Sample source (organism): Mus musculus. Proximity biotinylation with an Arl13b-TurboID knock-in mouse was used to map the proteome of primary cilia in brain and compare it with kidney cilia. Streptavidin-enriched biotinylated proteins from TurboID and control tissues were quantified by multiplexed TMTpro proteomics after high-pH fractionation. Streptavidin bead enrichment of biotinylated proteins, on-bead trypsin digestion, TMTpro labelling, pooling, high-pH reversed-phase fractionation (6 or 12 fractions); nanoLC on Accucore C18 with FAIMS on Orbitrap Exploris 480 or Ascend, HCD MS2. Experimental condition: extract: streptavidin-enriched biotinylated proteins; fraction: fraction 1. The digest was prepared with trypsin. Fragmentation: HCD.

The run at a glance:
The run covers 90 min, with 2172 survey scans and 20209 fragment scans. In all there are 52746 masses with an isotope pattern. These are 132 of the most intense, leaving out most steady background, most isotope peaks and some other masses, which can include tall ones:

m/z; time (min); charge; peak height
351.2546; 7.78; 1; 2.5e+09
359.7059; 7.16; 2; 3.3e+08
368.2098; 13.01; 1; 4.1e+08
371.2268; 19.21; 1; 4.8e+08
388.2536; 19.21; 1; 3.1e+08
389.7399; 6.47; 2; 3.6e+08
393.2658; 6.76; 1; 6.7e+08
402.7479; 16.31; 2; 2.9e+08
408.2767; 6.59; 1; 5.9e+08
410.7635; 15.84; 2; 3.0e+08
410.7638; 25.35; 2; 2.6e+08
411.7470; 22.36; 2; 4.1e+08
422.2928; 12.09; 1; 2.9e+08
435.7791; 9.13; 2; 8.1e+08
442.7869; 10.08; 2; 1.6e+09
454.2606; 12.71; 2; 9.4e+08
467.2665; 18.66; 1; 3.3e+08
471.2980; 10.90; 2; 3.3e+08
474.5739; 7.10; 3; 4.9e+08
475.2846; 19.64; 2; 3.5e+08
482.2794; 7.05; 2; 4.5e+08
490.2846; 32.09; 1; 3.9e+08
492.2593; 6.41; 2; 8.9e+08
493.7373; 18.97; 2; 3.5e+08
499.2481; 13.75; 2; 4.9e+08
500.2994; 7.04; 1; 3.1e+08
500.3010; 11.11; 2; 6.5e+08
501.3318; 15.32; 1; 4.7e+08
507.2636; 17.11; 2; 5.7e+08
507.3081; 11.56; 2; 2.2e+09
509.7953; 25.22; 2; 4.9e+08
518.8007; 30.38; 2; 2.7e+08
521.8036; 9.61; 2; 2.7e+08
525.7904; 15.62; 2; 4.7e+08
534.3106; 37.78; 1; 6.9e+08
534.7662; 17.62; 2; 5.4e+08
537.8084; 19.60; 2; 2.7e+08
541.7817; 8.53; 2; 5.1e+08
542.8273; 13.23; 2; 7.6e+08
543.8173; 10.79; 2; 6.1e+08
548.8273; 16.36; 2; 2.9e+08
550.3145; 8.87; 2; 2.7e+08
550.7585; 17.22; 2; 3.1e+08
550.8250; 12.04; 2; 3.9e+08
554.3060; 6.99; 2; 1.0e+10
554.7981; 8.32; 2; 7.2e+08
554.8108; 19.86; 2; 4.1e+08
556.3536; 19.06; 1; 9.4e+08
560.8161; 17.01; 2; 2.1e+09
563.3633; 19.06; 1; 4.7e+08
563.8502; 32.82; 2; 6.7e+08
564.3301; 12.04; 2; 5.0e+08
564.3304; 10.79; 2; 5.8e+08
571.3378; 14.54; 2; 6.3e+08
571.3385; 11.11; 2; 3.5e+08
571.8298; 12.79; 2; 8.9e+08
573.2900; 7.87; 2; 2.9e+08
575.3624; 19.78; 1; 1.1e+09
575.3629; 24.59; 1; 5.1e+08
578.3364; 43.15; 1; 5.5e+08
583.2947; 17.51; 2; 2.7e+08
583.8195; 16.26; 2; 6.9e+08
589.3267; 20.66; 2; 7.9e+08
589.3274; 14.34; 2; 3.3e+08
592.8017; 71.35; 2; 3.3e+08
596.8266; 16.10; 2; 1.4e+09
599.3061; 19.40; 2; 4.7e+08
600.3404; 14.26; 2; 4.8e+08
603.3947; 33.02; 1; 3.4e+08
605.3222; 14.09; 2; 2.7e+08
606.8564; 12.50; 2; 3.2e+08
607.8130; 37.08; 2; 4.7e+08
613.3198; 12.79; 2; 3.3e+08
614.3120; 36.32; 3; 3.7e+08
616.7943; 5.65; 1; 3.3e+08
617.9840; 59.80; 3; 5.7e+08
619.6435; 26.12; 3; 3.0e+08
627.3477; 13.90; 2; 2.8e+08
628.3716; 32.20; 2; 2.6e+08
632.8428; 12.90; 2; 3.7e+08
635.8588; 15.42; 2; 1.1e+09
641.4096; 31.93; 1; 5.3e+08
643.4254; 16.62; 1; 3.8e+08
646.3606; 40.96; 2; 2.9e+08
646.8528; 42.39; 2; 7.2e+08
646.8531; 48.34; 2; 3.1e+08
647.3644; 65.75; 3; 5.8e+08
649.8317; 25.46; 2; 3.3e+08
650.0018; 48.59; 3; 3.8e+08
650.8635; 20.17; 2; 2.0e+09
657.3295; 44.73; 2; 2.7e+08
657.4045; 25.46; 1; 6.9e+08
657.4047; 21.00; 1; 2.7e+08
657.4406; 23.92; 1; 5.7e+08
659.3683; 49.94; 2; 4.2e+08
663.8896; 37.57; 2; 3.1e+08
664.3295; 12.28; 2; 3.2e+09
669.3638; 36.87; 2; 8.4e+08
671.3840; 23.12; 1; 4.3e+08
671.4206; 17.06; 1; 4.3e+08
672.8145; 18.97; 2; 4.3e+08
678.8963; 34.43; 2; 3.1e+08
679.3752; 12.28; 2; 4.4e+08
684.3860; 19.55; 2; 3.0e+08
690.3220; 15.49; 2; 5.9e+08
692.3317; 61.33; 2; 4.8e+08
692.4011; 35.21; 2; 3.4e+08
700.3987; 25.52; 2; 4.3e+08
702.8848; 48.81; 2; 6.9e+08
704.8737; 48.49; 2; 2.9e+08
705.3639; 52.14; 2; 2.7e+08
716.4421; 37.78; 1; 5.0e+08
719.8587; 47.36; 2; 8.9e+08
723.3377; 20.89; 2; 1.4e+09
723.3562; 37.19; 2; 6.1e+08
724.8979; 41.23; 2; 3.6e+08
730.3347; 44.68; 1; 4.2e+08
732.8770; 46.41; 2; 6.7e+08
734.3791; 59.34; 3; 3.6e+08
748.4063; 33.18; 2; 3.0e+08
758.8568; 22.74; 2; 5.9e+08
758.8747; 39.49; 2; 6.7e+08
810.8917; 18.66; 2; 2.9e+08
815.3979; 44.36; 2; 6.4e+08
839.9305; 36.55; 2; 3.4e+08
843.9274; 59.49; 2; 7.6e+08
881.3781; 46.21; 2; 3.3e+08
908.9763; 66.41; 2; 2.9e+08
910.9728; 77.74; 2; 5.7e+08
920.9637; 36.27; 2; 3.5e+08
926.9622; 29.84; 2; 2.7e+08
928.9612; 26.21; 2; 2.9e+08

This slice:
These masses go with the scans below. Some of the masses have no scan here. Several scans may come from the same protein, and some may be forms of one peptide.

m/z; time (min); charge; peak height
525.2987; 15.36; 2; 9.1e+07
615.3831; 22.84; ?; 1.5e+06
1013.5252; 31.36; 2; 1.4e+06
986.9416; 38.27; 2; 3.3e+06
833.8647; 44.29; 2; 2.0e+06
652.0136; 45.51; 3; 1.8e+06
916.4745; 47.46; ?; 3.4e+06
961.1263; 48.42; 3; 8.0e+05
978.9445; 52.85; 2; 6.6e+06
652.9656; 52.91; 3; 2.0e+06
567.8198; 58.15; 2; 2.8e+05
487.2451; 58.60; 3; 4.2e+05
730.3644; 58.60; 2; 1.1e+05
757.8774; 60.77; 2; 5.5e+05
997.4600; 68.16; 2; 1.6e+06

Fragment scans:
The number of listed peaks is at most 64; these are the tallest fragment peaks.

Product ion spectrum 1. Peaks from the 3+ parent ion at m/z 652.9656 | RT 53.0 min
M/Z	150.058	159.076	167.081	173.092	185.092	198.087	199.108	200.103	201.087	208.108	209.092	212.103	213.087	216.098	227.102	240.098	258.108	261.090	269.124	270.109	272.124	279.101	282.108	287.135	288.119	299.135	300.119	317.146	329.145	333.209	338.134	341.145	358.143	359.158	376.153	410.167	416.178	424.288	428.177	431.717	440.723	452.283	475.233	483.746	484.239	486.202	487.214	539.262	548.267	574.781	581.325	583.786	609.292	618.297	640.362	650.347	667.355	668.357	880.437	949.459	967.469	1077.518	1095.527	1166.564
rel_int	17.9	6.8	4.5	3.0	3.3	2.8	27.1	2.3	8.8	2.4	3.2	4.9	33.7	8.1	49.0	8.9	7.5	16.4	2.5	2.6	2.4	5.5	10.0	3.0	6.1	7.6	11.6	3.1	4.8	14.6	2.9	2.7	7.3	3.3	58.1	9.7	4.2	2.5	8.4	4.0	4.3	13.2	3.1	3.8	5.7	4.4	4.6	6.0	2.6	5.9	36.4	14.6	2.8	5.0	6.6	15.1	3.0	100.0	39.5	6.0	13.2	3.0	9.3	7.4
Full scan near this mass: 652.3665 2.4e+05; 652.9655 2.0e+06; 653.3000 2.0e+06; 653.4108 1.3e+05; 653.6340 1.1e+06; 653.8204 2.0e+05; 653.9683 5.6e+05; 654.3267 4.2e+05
Interpreted peaks: 150.058 [y1]; 159.076 [internal AS]; 167.081 [internal SP-H2O]; 173.092 [internal AE-CO]; 185.092 [internal SP]; 198.087 [internal SQ-H2O]; 199.108 [internal PE-CO]; 200.103 [internal QA]; 201.087 [internal AE]; 209.092 [internal PE-H2O]; 213.087 [internal PD]; 216.098 [internal SQ]; 227.102 [internal PE]; 240.098 [internal EQ-H2O]; 258.108 [internal EQ]; 261.090 [y2-H2O]; 269.124 [internal SQA-H2O]; 270.109 [internal SAE-H2O]; 279.101 [y2]; 282.108 [internal SPD-H2O]; 287.135 [internal SQA]; 288.119 [internal SAE]; 300.119 [internal SPD]; 329.145 [internal AEQ]; 358.143 [y3-H2O]; 359.158 [internal ASAE]; 376.153 [y3]; 416.178 [internal SAEQ]; 424.288 [a1]; 428.177 [internal PDSQ]; 452.283 [b1]; 486.202 [y4-H2O]; 581.325 [b2]; 640.362 [a3]; 650.347 [b3-H2O]; 668.357 [b3]; 880.437 [b5]; 949.459 [b6-H2O]; 967.469 [b6]; 1077.518 [b7-H2O]; 1095.527 [b7]; 1166.564 [b8]
Sequence: [TMTpro]-FESPDSQASAEQPEM (prob. 0.99)
Protein: Vacuolar protein sorting-associated protein 26A (Vps26a, P40336)

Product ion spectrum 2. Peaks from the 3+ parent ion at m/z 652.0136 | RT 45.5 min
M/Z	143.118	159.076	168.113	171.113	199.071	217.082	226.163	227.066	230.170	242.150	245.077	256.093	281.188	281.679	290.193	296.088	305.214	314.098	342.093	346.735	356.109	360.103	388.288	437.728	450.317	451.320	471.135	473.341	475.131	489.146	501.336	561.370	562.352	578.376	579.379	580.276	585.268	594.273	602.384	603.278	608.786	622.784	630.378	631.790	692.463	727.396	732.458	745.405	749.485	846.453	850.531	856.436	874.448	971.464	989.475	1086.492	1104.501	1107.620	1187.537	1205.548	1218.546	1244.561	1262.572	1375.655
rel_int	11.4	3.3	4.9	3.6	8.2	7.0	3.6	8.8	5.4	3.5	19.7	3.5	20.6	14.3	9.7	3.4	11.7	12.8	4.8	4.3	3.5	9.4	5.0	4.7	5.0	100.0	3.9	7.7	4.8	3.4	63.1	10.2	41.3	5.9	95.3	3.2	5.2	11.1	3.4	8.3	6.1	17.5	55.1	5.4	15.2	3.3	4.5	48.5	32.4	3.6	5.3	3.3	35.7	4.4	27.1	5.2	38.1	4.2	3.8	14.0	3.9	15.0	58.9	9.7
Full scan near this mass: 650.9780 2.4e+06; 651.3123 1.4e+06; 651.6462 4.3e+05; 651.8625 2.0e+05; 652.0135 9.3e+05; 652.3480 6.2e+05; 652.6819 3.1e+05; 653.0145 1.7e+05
Interpreted peaks: 143.118 [internal GL-CO]; 159.076 [internal TG]; 171.113 [internal GL]; 199.071 [internal DT-H2O]; 217.082 [internal DT]; 226.163 [y1++]; 227.066 [internal ED-H2O]; 242.150 [internal LQ]; 245.077 [internal ED]; 281.679 [y2-NH3++]; 290.193 [y2++]; 305.214 [cleaved tag]; 342.093 [internal DED-H2O]; 346.735 [y3++]; 360.103 [internal DED]; 451.320 [y1]; 473.341 [a2]; 475.131 [internal DEDD]; 489.146 [internal EDED]; 501.336 [b2]; 561.370 [y2-H2O]; 562.352 [y2-NH3]; 579.379 [y2]; 602.384 [a3]; 630.378 [b3]; 692.463 [y3]; 727.396 [b4-H2O]; 732.458 [y4-NH3]; 745.405 [b4]; 749.485 [y4]; 846.453 [a5]; 850.531 [y5]; 856.436 [b5-H2O]; 874.448 [b5]; 971.464 [b6-H2O]; 989.475 [b6]; 1086.492 [b7-H2O]; 1104.501 [b7]; 1187.537 [b8-H2O]; 1205.548 [b8]; 1244.561 [b9-H2O]; 1262.572 [b9]; 1375.655 [b10]
Sequence: [TMTpro]-PVEDEDDTGLQK[TMTpro] (prob. 0.99)
Protein: Protocadherin 1 (Pcdh1, F7BJK1)

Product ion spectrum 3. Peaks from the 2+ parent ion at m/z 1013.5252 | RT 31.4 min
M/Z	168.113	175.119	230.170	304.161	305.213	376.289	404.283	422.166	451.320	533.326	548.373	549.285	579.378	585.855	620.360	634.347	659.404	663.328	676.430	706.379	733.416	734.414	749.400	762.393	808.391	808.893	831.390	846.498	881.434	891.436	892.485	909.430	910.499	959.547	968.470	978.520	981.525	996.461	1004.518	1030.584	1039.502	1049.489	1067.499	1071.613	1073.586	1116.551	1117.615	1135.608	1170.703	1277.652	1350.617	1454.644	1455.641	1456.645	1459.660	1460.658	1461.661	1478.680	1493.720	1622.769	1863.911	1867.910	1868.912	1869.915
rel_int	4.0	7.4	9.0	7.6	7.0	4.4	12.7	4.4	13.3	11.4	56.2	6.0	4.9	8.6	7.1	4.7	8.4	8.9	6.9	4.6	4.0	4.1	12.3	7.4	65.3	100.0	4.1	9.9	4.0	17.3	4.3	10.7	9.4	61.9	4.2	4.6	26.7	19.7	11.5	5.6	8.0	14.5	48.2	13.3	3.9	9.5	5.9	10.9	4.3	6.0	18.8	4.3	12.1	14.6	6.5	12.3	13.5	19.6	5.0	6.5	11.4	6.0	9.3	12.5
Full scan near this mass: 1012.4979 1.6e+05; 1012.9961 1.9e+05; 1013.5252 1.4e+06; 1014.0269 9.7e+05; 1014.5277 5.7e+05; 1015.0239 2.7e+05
Interpreted peaks: 305.213 [cleaved tag]; 376.289 [a1]; 404.283 [b1]; 451.320 [y1]; 533.326 [b2]; 548.373 [y2]; 620.360 [b3]; 659.404 [y3-NH3]; 676.430 [y3]; 749.400 [b4]; 881.434 [a5]; 909.430 [b5]; 959.547 [y6]; 968.470 [a6]; 996.461 [b6]; 1004.518 [p-H2O++]; 1030.584 [y7]; 1039.502 [a7]; 1049.489 [b7-H2O]; 1067.499 [b7]; 1117.615 [y8]; 1277.652 [y9]; 1350.617 [b10]; 1460.658 [b11-H2O]; 1461.661 [b11-NH3]; 1478.680 [b11]; 1493.720 [y11]; 1622.769 [y12]
Sequence: [TMTpro]-VESEC[Carbamidomethyl]SAPGEQPK[TMTpro] (prob. 0.99)
Protein: Isoform 2 of Sodium bicarbonate cotransporter 3 (Slc4a7, Q8BTY2-2) (or a close relative)

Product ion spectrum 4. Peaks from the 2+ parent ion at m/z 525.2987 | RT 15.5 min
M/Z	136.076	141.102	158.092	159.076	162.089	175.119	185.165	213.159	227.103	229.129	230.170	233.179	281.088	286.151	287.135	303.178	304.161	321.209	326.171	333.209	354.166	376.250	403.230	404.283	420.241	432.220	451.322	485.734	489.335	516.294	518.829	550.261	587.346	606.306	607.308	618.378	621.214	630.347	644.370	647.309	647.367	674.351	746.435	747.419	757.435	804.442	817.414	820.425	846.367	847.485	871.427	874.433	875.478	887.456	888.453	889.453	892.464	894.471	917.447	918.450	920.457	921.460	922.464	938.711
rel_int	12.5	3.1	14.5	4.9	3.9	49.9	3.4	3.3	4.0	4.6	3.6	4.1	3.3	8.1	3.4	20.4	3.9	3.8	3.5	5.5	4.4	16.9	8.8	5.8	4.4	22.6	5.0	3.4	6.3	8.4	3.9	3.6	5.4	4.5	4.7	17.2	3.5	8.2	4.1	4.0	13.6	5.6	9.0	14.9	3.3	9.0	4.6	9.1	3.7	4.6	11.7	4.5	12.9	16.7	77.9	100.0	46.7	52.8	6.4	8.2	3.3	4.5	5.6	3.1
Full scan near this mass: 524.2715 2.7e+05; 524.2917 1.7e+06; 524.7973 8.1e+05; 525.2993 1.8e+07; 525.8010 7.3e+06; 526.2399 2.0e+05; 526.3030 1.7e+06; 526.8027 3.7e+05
Interpreted peaks: 158.092 [y1-NH3]; 175.119 [y1]; 229.129 [y2-NH3]; 286.151 [y3-NH3]; 303.178 [y3]; 376.250 [b1]; 432.220 [y4]; 489.335 [b2]; 516.294 [p-H2O++]; 618.378 [b3]; 674.351 [y6]; 747.419 [b4]; 804.442 [b5]; 847.485 [a6]; 875.478 [b6]
Sequence: [TMTpro]-ALEEGAR (prob. 0.98)
Protein: Cytoplasmic tRNA 2-thiolation protein 1 (Ctu1, Q99J10)

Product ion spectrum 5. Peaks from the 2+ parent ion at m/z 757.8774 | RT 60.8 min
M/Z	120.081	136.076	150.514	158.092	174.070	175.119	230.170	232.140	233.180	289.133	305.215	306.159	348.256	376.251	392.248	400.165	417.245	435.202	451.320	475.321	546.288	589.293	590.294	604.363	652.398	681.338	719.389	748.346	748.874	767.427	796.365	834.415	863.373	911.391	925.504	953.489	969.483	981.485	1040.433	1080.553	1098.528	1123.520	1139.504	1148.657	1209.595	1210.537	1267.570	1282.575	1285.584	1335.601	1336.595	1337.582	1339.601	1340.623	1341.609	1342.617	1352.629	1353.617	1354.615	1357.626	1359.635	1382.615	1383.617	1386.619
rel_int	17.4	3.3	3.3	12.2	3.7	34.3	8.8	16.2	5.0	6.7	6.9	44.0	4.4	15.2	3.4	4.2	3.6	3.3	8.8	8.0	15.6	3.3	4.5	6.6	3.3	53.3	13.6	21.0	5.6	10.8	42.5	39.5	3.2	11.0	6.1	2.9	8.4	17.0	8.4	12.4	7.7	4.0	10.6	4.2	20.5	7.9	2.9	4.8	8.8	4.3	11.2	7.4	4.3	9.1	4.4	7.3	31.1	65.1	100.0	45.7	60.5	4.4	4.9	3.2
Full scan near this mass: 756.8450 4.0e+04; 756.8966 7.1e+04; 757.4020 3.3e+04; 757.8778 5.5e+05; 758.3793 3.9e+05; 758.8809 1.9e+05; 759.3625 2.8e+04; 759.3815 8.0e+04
Interpreted peaks: 120.081 [F immonium]; 158.092 [y1-NH3]; 175.119 [y1]; 289.133 [y2-NH3]; 305.215 [cleaved tag]; 306.159 [y2]; 348.256 [a1]; 376.251 [b1]; 435.202 [y3]; 475.321 [b2]; 604.363 [b3]; 681.338 [y5]; 719.389 [b4]; 748.874 [p-H2O++]; 796.365 [y6]; 834.415 [b5]; 911.391 [y7]; 953.489 [a6]; 981.485 [b6]; 1040.433 [y8]; 1080.553 [b7]; 1139.504 [y9]; 1209.595 [b8]; 1340.623 [b9]
Sequence: [TMTpro]-AVEDDFVEMR (prob. 0.99)
Protein: Mini-chromosome maintenance complex-binding protein (Mcmbp, Q8R3C0)

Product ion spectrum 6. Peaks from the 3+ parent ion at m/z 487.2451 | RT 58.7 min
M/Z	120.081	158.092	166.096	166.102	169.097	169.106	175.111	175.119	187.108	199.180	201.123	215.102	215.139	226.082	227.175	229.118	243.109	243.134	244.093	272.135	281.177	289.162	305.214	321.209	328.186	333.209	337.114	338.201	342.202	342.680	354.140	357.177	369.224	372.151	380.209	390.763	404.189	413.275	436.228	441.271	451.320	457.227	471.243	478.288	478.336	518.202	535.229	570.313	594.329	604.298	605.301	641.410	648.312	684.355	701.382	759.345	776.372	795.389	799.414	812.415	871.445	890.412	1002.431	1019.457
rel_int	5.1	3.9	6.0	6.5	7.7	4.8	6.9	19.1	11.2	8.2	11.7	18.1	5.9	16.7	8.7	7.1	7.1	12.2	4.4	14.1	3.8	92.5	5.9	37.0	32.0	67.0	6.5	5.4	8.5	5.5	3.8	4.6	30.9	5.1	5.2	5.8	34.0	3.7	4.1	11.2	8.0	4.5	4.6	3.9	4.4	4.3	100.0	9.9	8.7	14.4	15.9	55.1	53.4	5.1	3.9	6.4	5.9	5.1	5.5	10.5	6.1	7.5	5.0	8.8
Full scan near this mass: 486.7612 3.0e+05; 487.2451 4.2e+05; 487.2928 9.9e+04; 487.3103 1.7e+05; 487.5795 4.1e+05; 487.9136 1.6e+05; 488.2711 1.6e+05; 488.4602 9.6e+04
Interpreted peaks: 158.092 [y1-NH3]; 175.119 [y1]; 187.108 [a2]; 199.180 [internal IL-CO]; 201.123 [internal DI-CO]; 215.102 [b2]; 215.139 [internal LE-CO]; 226.082 [internal EN-H2O]; 227.175 [internal IL]; 229.118 [internal DI]; 243.109 [internal NQ]; 243.134 [internal LE]; 244.093 [internal EN]; 272.135 [y2-NH3]; 289.162 [y2]; 328.186 [b3]; 342.202 [internal DIL]; 354.140 [internal ENQ-H2O]; 357.177 [internal LEN]; 372.151 [internal ENQ]; 404.189 [y3]; 413.275 [a4]; 441.271 [b4]; 471.243 [internal DILE]; 518.202 [y4-NH3]; 535.229 [y4]; 570.313 [b5]; 648.312 [y5]; 684.355 [b6]; 759.345 [y6-NH3]; 776.372 [y6]; 795.389 [b7-NH3]; 812.415 [b7]; 890.412 [y7]; 1002.431 [y8-NH3]; 1019.457 [y8]
Sequence: VDILENQLMDNR (prob. 0.99)
Protein: Glutathione S-transferase Mu 7 (Gstm7, Q80W21)

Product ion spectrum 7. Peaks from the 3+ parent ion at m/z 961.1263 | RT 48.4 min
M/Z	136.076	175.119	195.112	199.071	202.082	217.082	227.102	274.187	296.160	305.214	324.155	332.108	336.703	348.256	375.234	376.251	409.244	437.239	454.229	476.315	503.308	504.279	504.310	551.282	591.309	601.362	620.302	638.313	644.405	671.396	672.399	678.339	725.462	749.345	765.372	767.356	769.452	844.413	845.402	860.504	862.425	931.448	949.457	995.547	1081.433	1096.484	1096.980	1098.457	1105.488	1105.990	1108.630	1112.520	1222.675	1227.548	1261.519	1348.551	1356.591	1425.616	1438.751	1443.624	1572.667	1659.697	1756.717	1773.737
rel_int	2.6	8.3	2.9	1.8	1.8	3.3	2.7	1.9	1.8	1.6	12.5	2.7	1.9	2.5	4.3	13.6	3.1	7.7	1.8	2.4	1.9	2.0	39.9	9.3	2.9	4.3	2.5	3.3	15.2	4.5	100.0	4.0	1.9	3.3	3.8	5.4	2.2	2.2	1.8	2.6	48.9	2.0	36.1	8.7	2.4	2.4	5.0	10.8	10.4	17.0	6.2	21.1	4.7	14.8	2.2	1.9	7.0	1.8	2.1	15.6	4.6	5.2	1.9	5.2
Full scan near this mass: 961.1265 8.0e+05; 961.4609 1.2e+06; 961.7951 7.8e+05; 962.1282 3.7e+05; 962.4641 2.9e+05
Interpreted peaks: 136.076 [Y immonium]; 175.119 [y1]; 195.112 [internal PP]; 199.071 [internal SE-H2O]; 202.082 [internal NS]; 217.082 [internal SE]; 227.102 [internal PE]; 274.187 [y2]; 296.160 [y5++]; 305.214 [cleaved tag]; 324.155 [internal PPE]; 332.108 [internal SED]; 348.256 [a1]; 375.234 [y3]; 376.251 [b1]; 437.239 [internal PPEL]; 454.229 [internal PELN]; 476.315 [a2]; 504.279 [y4]; 504.310 [b2]; 551.282 [internal PPELN]; 591.309 [y5]; 601.362 [b3]; 638.313 [internal PPELNS]; 644.405 [a4]; 672.399 [b4]; 678.339 [y6]; 765.372 [y7]; 769.452 [b5]; 844.413 [y8-H2O]; 845.402 [y8-NH3]; 862.425 [y8]; 931.448 [y9-H2O]; 949.457 [y9]; 995.547 [b7]; 1096.484 [y20-H2O++]; 1096.980 [y20-NH3++]; 1105.488 [y20++]; 1105.990 [y20++ iso1]; 1108.630 [b8]; 1112.520 [y10]; 1222.675 [b9]; 1227.548 [y11]; 1356.591 [y12]; 1425.616 [y13-H2O]; 1438.751 [b11]; 1443.624 [y13]; 1572.667 [y14]; 1659.697 [y15]; 1756.717 [y16-NH3]; 1773.737 [y16]
Sequence: [TMTpro]-AQPAPPELNSESEDYSPSSSETVR (prob. 0.99)
Protein: Serine/threonine-protein kinase DCLK1 (Dclk1, Q9JLM8)

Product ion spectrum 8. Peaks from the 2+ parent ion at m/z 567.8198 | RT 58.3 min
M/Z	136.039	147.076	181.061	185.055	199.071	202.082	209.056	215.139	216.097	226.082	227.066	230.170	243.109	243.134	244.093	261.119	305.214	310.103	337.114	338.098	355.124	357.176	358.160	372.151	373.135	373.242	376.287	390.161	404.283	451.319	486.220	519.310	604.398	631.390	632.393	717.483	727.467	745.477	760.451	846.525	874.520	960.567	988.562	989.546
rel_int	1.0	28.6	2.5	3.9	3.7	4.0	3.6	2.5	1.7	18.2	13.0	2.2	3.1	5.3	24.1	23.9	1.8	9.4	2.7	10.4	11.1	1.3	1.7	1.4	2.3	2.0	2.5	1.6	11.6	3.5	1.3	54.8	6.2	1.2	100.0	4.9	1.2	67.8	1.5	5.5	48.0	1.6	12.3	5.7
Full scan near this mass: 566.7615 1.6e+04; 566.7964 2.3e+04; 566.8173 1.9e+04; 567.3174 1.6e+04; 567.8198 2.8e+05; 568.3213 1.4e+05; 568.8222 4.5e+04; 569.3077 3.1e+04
Interpreted peaks: 147.076 [y1]; 215.139 [internal LE-CO]; 243.109 [y2-H2O]; 243.134 [internal LE]; 244.093 [y2-NH3]; 261.119 [y2]; 305.214 [cleaved tag]; 357.176 [internal LEN]; 372.151 [y3-H2O]; 373.135 [y3-NH3]; 376.287 [a1]; 390.161 [y3]; 404.283 [b1]; 486.220 [y4-NH3]; 519.310 [b2]; 604.398 [a3]; 632.393 [b3]; 717.483 [a4]; 727.467 [b4-H2O]; 745.477 [b4]; 846.525 [a5]; 874.520 [b5]; 960.567 [a6]; 988.562 [b6]
Sequence: [TMTpro]-VDILENQ (prob. 0.99)
Protein: Glutathione S-transferase Mu 7 (Gstm7, Q80W21) (or a close relative)

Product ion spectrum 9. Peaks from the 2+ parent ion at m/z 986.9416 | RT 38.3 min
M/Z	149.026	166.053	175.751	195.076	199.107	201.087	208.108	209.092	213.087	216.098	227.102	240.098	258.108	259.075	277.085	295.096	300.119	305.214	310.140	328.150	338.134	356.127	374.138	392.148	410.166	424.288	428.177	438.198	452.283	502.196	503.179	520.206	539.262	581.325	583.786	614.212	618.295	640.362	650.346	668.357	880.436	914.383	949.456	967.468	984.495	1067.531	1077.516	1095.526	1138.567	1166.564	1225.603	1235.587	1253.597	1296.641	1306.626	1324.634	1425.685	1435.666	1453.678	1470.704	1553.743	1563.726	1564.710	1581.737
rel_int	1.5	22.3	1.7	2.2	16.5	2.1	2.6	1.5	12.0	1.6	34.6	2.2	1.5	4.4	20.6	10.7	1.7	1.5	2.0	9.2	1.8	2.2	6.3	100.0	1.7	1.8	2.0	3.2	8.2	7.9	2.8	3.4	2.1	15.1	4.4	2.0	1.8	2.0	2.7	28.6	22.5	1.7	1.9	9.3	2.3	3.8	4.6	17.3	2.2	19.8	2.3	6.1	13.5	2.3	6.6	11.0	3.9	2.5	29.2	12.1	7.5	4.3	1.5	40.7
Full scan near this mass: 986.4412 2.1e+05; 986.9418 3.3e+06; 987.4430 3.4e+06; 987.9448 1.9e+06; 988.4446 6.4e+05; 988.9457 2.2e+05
Compared with scan 1, this peptide measures about 15.99 Da heavier. The peaks in common include scan 1's b1, b2, b3, b5, b6, b7 and b8. Moved by the same mass: scan 1's y1 to 166.053, y2 to 295.096, y3 to 392.148.
Interpreted peaks: 166.053 [y1]; 199.107 [internal PE-CO]; 201.087 [internal AE]; 209.092 [internal PE-H2O]; 213.087 [internal PD]; 216.098 [internal SQ]; 227.102 [internal PE]; 240.098 [internal EQ-H2O]; 258.108 [internal EQ]; 277.085 [y2-H2O]; 295.096 [y2]; 300.119 [internal SPD]; 305.214 [cleaved tag]; 328.150 [y3-CH4SO]; 374.138 [y3-H2O]; 392.148 [y3]; 424.288 [a1]; 428.177 [internal PDSQ]; 452.283 [b1]; 502.196 [y4-H2O]; 503.179 [y4-NH3]; 520.206 [y4]; 581.325 [b2]; 640.362 [a3]; 650.346 [b3-H2O]; 668.357 [b3]; 880.436 [b5]; 949.456 [b6-H2O]; 967.468 [b6]; 1067.531 [a7]; 1077.516 [b7-H2O]; 1095.526 [b7]; 1138.567 [a8]; 1166.564 [b8]; 1225.603 [a9]; 1235.587 [b9-H2O]; 1253.597 [b9]; 1296.641 [a10]; 1306.626 [b10-H2O]; 1324.634 [b10]; 1425.685 [a11]; 1435.666 [b11-H2O]; 1453.678 [b11]; 1553.743 [a12]; 1563.726 [b12-H2O]; 1564.710 [b12-NH3]; 1581.737 [b12]
Sequence: [TMTpro]-FESPDSQASAEQPEM[Oxidation] (prob. 0.99)
Protein: Vacuolar protein sorting-associated protein 26A (Vps26a, P40336)

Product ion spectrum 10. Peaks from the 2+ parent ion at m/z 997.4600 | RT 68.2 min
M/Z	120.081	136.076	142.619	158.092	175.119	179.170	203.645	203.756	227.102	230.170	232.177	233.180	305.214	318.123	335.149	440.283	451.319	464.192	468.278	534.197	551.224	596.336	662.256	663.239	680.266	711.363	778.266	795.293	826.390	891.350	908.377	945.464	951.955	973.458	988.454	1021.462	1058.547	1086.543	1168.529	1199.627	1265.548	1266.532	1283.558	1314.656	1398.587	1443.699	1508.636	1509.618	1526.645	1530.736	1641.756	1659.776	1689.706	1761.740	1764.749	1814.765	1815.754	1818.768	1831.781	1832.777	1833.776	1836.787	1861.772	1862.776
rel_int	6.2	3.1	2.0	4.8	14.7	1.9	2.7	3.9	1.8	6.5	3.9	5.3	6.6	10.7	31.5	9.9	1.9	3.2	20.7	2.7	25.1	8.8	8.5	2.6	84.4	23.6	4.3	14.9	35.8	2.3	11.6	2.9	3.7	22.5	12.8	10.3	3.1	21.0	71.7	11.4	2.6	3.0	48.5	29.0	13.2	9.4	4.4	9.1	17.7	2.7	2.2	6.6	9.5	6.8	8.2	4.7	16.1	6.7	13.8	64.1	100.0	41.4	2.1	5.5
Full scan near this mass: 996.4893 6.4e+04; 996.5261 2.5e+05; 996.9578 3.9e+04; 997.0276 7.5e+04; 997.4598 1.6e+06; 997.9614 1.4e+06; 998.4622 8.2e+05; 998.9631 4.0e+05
Interpreted peaks: 120.081 [F immonium]; 136.076 [Y immonium]; 158.092 [y1-NH3]; 175.119 [y1]; 305.214 [cleaved tag]; 318.123 [y2-NH3]; 335.149 [y2]; 440.283 [a1]; 464.192 [y3]; 468.278 [b1]; 534.197 [y4-NH3]; 551.224 [y4]; 596.336 [b2]; 662.256 [y5-H2O]; 663.239 [y5-NH3]; 680.266 [y5]; 711.363 [b3]; 778.266 [y6-NH3]; 795.293 [y6]; 826.390 [b4]; 891.350 [y7-NH3]; 908.377 [y7]; 945.464 [a5]; 973.458 [b5]; 988.454 [p-H2O++]; 1021.462 [y8]; 1058.547 [a6]; 1086.543 [b6]; 1168.529 [y9]; 1199.627 [b7]; 1265.548 [y10-H2O]; 1266.532 [y10-NH3]; 1283.558 [y10]; 1314.656 [b8]; 1398.587 [y11]; 1443.699 [b9]; 1508.636 [y12-H2O]; 1509.618 [y12-NH3]; 1526.645 [y12]; 1530.736 [b10]; 1641.756 [b11-H2O]; 1659.776 [b11]
Sequence: [TMTpro]-YQDDFLLDESEC[Carbamidomethyl]R (prob. 0.99)
Protein: Serine/threonine-protein kinase DCLK1 (Dclk1, Q9JLM8)

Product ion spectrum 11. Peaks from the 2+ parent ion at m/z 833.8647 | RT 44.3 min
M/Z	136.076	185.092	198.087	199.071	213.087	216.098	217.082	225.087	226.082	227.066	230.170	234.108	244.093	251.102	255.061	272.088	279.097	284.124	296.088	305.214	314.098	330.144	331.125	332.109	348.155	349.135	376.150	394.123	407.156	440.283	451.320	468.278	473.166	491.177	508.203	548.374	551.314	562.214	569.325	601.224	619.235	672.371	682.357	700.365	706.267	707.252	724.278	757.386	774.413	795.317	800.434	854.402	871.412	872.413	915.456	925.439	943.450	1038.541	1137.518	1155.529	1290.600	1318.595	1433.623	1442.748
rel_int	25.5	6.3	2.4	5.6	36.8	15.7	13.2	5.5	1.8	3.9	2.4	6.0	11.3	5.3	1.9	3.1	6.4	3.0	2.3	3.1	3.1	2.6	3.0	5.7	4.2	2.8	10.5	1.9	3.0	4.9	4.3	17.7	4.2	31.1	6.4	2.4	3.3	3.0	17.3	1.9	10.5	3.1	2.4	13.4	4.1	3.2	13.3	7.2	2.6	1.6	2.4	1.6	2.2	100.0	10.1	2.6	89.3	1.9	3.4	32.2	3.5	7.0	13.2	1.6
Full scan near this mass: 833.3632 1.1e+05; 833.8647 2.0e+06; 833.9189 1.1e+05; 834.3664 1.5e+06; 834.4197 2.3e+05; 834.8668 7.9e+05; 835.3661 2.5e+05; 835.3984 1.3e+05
Interpreted peaks: 136.076 [Y immonium]; 185.092 [internal PD-CO]; 213.087 [internal PD]; 216.098 [y2-H2O]; 217.082 [y2-NH3]; 234.108 [y2]; 244.093 [internal DQ]; 251.102 [internal DY-CO]; 279.097 [internal DY]; 284.124 [internal DAP]; 305.214 [cleaved tag]; 331.125 [y3-H2O]; 332.109 [y3-NH3]; 349.135 [y3]; 376.150 [internal PDY]; 394.123 [internal DYD]; 407.156 [internal YDQ]; 440.283 [a1]; 468.278 [b1]; 491.177 [internal PDYD]; 551.314 [b2-H2O]; 569.325 [b2]; 619.235 [internal PDYDQ]; 672.371 [a3]; 682.357 [b3-H2O]; 700.365 [b3]; 706.267 [y6-H2O]; 707.252 [y6-NH3]; 724.278 [y6]; 757.386 [b4]; 795.317 [y7]; 854.402 [b5-H2O]; 872.413 [b5]; 915.456 [a6]; 925.439 [b6-H2O]; 943.450 [b6]; 1137.518 [b8-H2O]; 1155.529 [b8]; 1290.600 [a9]; 1318.595 [b9]; 1433.623 [b10]
Sequence: [TMTpro]-YTMGDAPDYDQS (prob. 0.99)
Protein: Glutathione S-transferase Mu 7 (Gstm7, Q80W21)

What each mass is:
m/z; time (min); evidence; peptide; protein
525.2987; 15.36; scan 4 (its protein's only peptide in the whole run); [TMTpro]-ALEEGAR; Ctu1 (rests on one peptide)
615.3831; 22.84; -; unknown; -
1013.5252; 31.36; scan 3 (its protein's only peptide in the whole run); [TMTpro]-VESEC[Carbamidomethyl]SAPGEQPK[TMTpro]; Slc4a7 (or a close relative) (rests on one peptide)
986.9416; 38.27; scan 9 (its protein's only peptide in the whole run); [TMTpro]-FESPDSQASAEQPEM[Oxidation]; Vps26a (rests on one peptide)
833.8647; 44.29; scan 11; [TMTpro]-YTMGDAPDYDQS; Gstm7
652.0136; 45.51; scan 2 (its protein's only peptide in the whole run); [TMTpro]-PVEDEDDTGLQK[TMTpro]; Pcdh1 (rests on one peptide)
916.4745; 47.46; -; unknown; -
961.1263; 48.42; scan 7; [TMTpro]-AQPAPPELNSESEDYSPSSSETVR; Dclk1
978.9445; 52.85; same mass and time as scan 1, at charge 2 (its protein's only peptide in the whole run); [TMTpro]-FESPDSQASAEQPEM; Vps26a (rests on one peptide)
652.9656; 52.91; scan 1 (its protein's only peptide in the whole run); [TMTpro]-FESPDSQASAEQPEM; Vps26a (rests on one peptide)
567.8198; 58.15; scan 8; [TMTpro]-VDILENQ; Gstm7 (or a close relative)
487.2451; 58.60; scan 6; VDILENQLMDNR; Gstm7
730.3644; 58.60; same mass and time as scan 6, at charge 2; VDILENQLMDNR; Gstm7
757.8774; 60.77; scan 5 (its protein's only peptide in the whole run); [TMTpro]-AVEDDFVEMR; Mcmbp (rests on one peptide)
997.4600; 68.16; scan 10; [TMTpro]-YQDDFLLDESEC[Carbamidomethyl]R; Dclk1

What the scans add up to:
- Scans 6, 8 and 11: 3 peptides of Glutathione S-transferase Mu 7 (Gstm7, Q80W21). These scans cover residues 33-44 and 97-108 of its 218 residues. 1 of the peptides could also come from a close relative.
- Scans 7 and 10: 2 peptides of Serine/threonine-protein kinase DCLK1 (Dclk1, Q9JLM8). These scans cover residues 265-277 and 727-750 of its 756 residues.